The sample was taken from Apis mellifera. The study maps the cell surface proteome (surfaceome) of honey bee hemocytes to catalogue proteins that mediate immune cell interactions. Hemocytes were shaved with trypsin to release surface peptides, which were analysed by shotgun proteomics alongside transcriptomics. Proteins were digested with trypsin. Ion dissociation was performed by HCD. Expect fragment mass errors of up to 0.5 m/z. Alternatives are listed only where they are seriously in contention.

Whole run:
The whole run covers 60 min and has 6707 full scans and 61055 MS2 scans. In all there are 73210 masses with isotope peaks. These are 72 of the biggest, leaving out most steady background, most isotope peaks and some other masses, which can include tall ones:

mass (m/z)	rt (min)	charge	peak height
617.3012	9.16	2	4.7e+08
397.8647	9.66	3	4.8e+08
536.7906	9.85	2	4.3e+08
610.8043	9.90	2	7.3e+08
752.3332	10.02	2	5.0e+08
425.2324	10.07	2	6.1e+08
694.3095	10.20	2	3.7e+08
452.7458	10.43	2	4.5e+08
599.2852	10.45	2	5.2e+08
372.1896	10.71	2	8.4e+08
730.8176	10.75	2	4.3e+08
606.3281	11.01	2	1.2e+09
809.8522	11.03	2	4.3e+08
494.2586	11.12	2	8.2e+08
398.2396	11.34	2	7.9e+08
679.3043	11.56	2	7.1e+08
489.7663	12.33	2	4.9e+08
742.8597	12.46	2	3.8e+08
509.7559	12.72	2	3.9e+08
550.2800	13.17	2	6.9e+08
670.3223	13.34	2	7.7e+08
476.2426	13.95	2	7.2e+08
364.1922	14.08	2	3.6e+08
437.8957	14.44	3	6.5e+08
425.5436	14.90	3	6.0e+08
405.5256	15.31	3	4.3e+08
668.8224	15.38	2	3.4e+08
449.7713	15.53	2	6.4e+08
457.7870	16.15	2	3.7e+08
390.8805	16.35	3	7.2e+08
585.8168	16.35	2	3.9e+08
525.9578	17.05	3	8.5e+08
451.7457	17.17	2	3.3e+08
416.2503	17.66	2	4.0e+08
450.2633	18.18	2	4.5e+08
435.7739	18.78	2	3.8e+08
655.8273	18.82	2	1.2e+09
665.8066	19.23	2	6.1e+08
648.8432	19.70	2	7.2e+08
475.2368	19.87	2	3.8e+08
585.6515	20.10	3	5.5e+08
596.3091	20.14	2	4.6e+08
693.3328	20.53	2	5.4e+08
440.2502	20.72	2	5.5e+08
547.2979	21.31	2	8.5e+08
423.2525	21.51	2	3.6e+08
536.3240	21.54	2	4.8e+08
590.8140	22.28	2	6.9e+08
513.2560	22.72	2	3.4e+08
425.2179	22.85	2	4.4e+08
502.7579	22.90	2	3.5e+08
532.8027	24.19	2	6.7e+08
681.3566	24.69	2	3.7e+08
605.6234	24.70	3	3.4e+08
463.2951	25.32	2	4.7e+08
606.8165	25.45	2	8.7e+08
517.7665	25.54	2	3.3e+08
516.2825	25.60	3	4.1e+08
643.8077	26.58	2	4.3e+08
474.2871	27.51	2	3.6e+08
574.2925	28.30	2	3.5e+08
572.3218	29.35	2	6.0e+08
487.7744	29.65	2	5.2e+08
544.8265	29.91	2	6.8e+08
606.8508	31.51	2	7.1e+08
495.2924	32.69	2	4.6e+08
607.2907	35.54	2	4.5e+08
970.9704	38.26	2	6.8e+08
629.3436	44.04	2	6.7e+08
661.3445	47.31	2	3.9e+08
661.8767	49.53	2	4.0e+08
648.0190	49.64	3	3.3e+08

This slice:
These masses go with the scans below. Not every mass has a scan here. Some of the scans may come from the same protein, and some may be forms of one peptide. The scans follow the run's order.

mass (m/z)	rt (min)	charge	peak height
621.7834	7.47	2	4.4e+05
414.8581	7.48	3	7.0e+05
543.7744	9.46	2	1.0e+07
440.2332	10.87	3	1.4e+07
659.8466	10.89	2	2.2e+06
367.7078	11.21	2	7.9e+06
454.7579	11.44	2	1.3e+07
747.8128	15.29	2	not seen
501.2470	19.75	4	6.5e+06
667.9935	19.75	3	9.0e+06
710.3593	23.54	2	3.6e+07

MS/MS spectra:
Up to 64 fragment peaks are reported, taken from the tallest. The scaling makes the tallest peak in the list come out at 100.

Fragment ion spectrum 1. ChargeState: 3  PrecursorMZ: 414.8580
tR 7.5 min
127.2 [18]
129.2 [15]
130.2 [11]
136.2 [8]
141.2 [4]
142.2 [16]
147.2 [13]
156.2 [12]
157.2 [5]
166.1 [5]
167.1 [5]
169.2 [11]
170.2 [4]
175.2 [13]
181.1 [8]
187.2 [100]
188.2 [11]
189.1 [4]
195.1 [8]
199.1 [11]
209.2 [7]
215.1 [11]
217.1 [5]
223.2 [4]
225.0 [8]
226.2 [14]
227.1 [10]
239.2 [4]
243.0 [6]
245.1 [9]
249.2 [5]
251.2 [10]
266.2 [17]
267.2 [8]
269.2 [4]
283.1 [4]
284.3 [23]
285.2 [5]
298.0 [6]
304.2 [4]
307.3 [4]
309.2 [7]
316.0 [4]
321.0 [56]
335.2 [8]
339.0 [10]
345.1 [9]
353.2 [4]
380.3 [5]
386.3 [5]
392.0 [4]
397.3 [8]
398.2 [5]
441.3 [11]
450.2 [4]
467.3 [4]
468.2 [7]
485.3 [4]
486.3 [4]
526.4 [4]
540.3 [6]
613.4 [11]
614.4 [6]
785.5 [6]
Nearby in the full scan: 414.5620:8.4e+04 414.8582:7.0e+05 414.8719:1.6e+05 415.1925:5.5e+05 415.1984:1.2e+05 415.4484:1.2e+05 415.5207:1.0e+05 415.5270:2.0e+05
Peptide matches:
  DVENGDSEIHK	very strong, 99%
Source protein: Alpha-2-macroglobulin receptor-associated protein (411533, A0A7M7R552)
Assignments: 129.2 (y1-H2O) | 147.2 (y1) | 187.2 (a2) | 215.1 (b2) | 266.2 (y2-H2O) | 284.3 (y2) | 397.3 (y3) | 441.3 (b4-NH3 or y8-H2O++) | 450.2 (y8++) | 526.4 (y4) | 613.4 (y5) | 785.5 (y7)

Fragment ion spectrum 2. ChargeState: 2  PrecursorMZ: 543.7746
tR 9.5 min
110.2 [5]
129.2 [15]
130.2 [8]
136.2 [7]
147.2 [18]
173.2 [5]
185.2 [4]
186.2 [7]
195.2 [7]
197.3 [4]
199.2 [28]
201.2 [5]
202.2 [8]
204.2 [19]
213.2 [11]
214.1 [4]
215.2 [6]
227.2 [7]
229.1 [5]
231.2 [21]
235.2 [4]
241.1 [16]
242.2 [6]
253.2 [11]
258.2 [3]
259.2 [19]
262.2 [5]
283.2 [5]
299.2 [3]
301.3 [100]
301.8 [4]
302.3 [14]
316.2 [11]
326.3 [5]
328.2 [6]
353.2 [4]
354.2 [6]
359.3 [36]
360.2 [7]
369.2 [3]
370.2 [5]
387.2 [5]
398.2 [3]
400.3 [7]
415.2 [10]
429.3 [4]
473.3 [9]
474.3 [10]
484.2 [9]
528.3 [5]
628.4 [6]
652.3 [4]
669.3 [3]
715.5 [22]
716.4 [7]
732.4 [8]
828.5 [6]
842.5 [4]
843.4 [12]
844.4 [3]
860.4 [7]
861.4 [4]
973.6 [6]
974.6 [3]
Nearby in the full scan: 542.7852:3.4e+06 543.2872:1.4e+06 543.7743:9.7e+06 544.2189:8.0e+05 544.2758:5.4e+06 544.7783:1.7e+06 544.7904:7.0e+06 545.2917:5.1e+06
Peptide matches:
  EEISNNVPGK	very strong, 99%
Source protein: Alpha-2-macroglobulin receptor-associated protein (411533, A0A7M7R552)
Assignments: 129.2 (y1-H2O) | 147.2 (y1) | 186.2 (y2-H2O) | 204.2 (y2) | 231.2 (a2) | 241.1 (b2-H2O) | 259.2 (b2) | 283.2 (y3-H2O) | 301.3 (y3) | 354.2 (b3-H2O) | 400.3 (y4) | 628.4 (y6) | 669.3 (b6-H2O) | 715.5 (y7) | 716.4 (y7 isotope) | 828.5 (y8)

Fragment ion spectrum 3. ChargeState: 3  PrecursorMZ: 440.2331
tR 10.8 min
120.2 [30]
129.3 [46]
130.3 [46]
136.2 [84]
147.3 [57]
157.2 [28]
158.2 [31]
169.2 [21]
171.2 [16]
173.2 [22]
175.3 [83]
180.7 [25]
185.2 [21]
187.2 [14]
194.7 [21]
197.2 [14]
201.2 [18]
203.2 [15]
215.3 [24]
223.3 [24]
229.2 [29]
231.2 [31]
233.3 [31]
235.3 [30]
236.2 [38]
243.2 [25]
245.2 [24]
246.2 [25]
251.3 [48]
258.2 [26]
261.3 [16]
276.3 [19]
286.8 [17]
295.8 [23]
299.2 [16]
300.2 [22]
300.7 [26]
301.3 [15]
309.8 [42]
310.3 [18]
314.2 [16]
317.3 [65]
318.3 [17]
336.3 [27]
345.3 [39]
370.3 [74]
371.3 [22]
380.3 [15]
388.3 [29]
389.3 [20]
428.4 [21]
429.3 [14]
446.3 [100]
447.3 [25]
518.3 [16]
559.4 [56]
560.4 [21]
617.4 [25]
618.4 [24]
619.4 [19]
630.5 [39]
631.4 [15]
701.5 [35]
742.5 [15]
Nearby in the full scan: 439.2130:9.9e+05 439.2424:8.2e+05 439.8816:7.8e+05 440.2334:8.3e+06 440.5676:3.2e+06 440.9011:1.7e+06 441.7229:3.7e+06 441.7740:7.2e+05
Peptide matches:
  HLHTEAALEAAR	very strong, 99%
Source protein: Alpha-2-macroglobulin receptor-associated protein (411533, A0A7M7R552)
Assignments: 157.2 (y1-H2O) | 175.3 (y1) | 194.7 (b3++) | 229.2 (y2-NH3) | 245.2 (b4++) | 246.2 (y2) | 251.3 (b2) | 300.2 (y3-NH3) | 309.8 (b5++) | 317.3 (y3) | 345.3 (b6++) | 370.3 (b3-H2O) | 371.3 (b3-H2O isotope) | 388.3 (b3) | 428.4 (y4-H2O or b8-H2O++) | 446.3 (y4) | 447.3 (y4 isotope) | 559.4 (y5) | 560.4 (y5 isotope) | 630.5 (y6) | 631.4 (y6 isotope) | 701.5 (y7) | 742.5 (b7-H2O)

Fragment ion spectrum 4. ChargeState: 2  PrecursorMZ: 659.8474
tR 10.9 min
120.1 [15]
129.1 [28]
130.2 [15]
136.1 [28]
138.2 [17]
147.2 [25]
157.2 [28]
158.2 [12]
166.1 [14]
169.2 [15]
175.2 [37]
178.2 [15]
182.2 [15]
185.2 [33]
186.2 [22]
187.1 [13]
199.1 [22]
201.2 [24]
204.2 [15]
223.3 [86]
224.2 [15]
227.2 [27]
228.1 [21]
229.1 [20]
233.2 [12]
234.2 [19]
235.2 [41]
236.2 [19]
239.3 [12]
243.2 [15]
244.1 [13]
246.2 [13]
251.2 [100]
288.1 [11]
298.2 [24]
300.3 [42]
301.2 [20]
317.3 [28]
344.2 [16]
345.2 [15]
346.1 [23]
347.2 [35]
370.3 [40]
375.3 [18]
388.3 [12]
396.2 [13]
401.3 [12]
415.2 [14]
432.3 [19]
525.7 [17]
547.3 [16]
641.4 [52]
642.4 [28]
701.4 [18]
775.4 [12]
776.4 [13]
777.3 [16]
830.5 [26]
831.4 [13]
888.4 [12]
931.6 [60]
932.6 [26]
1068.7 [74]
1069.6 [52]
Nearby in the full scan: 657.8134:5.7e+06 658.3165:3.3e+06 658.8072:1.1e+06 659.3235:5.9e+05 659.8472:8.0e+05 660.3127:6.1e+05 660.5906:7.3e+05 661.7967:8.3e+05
Same neutral mass as scan 3, at another charge and at about the same time. Recurring here: that scan's b2, b3, y1, y2, y3 and y7.
Peptide matches:
  HLHTEAALEAAR	very strong, 99%
Source protein: Alpha-2-macroglobulin receptor-associated protein (411533, A0A7M7R552)
Assignments: 157.2 (y1-H2O) | 175.2 (y1) | 223.3 (a2) | 233.2 (b2-H2O) | 246.2 (y2) | 251.2 (b2) | 300.3 (y3-NH3) | 317.3 (y3) | 370.3 (b3-H2O) | 388.3 (b3) | 701.4 (y7) | 830.5 (y8) | 831.4 (y8 isotope) | 931.6 (y9) | 932.6 (y9 isotope) | 1068.7 (y10) | 1069.6 (y10 isotope)

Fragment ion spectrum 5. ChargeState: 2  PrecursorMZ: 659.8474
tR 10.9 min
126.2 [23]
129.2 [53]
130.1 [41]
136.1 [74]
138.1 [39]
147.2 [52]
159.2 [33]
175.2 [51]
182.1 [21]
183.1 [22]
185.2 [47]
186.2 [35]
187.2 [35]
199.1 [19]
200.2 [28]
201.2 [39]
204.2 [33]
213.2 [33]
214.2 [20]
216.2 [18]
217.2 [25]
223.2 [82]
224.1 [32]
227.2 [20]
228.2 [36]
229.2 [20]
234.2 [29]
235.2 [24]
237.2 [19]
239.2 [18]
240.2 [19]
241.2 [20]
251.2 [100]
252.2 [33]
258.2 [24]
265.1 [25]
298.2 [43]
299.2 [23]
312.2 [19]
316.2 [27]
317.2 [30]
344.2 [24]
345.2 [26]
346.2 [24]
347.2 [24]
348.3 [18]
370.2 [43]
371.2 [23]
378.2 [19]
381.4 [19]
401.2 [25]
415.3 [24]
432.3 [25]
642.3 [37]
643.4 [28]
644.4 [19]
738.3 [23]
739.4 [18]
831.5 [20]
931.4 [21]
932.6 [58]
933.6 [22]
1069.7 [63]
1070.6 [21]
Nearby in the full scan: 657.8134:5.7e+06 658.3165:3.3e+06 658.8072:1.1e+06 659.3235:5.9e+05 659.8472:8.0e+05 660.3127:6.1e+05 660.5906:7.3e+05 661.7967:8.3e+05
Same precursor as scan 4 and at about the same time. Shared peaks include that scan's b2, y1, y3 and y9.
Peptide matches:
  HLHTEAALEAAR	strong, 90%
Source protein: Alpha-2-macroglobulin receptor-associated protein (411533, A0A7M7R552)
Assignments: 175.2 (y1) | 223.2 (a2) | 228.2 (y2-H2O) | 251.2 (b2) | 317.2 (y3) | 370.2 (b3-H2O) | 931.4 (y9)

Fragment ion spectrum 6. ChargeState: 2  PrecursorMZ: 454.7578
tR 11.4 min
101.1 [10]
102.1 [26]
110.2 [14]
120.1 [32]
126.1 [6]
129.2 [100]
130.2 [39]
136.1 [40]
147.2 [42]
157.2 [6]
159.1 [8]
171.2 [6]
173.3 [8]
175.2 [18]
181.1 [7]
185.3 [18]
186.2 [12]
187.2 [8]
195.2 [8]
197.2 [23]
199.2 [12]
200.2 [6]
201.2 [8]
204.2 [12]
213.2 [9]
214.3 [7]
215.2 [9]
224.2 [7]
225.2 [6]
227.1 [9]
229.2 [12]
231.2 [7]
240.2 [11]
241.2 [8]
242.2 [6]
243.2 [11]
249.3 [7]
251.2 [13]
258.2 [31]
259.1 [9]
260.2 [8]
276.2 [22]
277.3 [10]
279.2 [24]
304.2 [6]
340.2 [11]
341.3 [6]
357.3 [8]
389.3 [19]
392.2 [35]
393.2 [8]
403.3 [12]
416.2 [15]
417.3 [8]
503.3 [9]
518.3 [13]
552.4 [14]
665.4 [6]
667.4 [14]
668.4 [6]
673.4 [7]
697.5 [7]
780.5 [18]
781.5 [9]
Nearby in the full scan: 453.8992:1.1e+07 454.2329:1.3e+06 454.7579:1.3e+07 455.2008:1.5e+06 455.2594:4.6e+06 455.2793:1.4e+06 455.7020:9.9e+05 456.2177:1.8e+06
Peptide matches:
  KLDYLEK	very strong, 99%
Source protein: Alpha-2-macroglobulin receptor-associated protein (411533, A0A7M7R552)
Assignments: 101.1 (a1) | 129.2 (y1-H2O) | 136.1 (Imm-Y) | 147.2 (y1) | 224.2 (b2-H2O) | 258.2 (y2-H2O) | 276.2 (y2) | 340.2 (b3-NH3) | 357.3 (b3) | 389.3 (y3) | 503.3 (b4-NH3) | 552.4 (y4) | 667.4 (y5) | 668.4 (y5 isotope) | 780.5 (y6) | 781.5 (y6 isotope)

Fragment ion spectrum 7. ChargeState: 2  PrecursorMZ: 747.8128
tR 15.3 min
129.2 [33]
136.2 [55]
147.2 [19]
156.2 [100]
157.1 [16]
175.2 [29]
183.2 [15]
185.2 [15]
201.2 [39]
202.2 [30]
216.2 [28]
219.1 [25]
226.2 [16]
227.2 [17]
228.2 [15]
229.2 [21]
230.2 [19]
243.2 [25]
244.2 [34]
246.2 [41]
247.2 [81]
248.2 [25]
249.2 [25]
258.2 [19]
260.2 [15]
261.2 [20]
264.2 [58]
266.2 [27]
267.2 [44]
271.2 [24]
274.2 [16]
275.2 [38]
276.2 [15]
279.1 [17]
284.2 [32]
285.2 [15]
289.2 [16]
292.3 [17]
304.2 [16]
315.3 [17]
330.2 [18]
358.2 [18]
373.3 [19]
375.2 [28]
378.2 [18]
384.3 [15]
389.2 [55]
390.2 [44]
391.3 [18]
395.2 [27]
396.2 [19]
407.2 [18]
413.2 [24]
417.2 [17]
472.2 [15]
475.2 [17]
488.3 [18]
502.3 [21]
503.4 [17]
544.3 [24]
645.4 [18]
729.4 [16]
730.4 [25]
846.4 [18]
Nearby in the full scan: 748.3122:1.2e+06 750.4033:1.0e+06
Peptide matches:
  QYDLENSTMEQH	very strong, 99%
Source protein: Alpha-2-macroglobulin receptor-associated protein (411533, A0A7M7R552)
Assignments: 136.2 (Imm-Y) | 156.2 (y1) | 264.2 (a2) | 266.2 (y2-H2O) | 274.2 (b2-H2O) | 275.2 (b2-NH3) | 284.2 (y2) | 292.3 (b2) | 389.2 (b3-H2O) | 407.2 (b3) | 413.2 (y3) | 488.3 (y8++) | 502.3 (b4-H2O) | 544.3 (y4) | 645.4 (y5) | 846.4 (y7)

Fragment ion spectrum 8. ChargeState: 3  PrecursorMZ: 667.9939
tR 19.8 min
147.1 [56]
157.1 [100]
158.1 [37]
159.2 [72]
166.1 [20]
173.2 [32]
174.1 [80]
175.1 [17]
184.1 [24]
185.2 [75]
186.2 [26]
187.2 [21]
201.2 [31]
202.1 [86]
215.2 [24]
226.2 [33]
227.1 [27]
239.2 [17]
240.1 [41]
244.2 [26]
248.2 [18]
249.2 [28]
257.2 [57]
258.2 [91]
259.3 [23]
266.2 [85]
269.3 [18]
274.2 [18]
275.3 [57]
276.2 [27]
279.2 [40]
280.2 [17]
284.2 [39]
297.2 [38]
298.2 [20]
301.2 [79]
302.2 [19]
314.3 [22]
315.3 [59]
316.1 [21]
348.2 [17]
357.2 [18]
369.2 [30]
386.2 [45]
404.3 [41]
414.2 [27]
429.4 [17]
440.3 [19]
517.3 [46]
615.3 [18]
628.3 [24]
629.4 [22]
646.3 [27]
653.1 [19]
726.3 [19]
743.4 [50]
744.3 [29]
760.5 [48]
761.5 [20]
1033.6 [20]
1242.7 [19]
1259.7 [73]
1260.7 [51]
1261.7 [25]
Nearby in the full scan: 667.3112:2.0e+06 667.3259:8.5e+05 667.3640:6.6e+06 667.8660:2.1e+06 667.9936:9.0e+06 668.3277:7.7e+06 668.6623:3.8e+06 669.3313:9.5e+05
Peptide matches:
  NSLYHKPESWNEIEQK	very strong, 99%
Source protein: Alpha-2-macroglobulin receptor-associated protein (411533, A0A7M7R552)
Assignments: 147.1 (y1) | 159.2 (Imm-W) | 174.1 (a2) | 184.1 (b2-H2O) | 202.1 (b2) | 257.2 (y2-H2O) | 275.3 (y2) | 297.2 (b3-H2O) | 315.3 (b3) | 404.3 (y3) | 517.3 (y4) | 615.3 (b5) | 628.3 (y5-H2O) | 646.3 (y5) | 726.3 (b6-NH3) | 743.4 (b6 or b12++) | 760.5 (y6) | 761.5 (y6 isotope) | 1033.6 (y8) | 1242.7 (b10) | 1259.7 (y10) | 1260.7 (y10 isotope)

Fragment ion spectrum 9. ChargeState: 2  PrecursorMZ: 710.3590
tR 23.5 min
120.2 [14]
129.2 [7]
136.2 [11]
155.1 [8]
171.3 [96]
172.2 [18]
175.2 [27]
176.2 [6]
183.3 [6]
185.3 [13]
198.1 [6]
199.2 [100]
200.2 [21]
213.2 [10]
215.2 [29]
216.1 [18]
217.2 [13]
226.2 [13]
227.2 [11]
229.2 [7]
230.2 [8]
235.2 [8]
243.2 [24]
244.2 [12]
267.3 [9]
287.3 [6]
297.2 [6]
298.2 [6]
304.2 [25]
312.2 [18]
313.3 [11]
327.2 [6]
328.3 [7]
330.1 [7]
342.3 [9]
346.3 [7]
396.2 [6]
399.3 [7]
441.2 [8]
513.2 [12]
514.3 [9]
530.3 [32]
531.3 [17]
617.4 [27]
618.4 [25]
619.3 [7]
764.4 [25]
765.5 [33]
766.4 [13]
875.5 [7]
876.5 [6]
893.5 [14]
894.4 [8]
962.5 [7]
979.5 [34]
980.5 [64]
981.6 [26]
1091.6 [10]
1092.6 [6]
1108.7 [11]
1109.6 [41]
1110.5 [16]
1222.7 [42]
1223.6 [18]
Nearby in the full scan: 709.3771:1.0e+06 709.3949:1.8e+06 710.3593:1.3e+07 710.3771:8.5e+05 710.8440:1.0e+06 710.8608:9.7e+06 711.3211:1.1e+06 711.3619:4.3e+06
Peptide matches:
  VVLESQFSPEER	very strong, 99%
Source protein: Alpha-2-macroglobulin receptor-associated protein (411533, A0A7M7R552)
Assignments: 120.2 (Imm-F) | 171.3 (a2) | 175.2 (y1) | 199.2 (b2) | 287.3 (y2-NH3) | 304.2 (y2) | 312.2 (b3) | 441.2 (b4) | 513.2 (y4-NH3) | 530.3 (y4) | 617.4 (y5) | 764.4 (y6) | 875.5 (y7-NH3) | 962.5 (y8-NH3) | 979.5 (y8) | 1091.6 (y9-NH3) | 1092.6 (y9-NH3 isotope) | 1108.7 (y9)

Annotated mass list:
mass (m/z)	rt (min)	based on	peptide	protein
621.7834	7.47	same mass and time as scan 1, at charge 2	DVENGDSEIHK	Alpha-2-macroglobulin receptor-associated protein (A0A7M7R552)
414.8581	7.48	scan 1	DVENGDSEIHK	Alpha-2-macroglobulin receptor-associated protein (A0A7M7R552)
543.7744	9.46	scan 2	EEISNNVPGK	Alpha-2-macroglobulin receptor-associated protein (A0A7M7R552)
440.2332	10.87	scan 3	HLHTEAALEAAR	Alpha-2-macroglobulin receptor-associated protein (A0A7M7R552)
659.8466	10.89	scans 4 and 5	HLHTEAALEAAR	Alpha-2-macroglobulin receptor-associated protein (A0A7M7R552)
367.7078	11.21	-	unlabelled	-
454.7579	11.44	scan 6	KLDYLEK	Alpha-2-macroglobulin receptor-associated protein (A0A7M7R552)
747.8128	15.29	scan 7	QYDLENSTMEQH	Alpha-2-macroglobulin receptor-associated protein (A0A7M7R552)
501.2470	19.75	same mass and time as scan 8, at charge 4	NSLYHKPESWNEIEQK	Alpha-2-macroglobulin receptor-associated protein (A0A7M7R552)
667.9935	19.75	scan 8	NSLYHKPESWNEIEQK	Alpha-2-macroglobulin receptor-associated protein (A0A7M7R552)
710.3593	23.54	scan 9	VVLESQFSPEER	Alpha-2-macroglobulin receptor-associated protein (A0A7M7R552)

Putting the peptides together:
- Scans 1, 2, 3, 4, 5, 6, 7, 8 and 9: 7 peptides of Alpha-2-macroglobulin receptor-associated protein (411533, A0A7M7R552). These scans cover residues 198-241, 283-294, 313-324 and 328-339 of its 365 residues.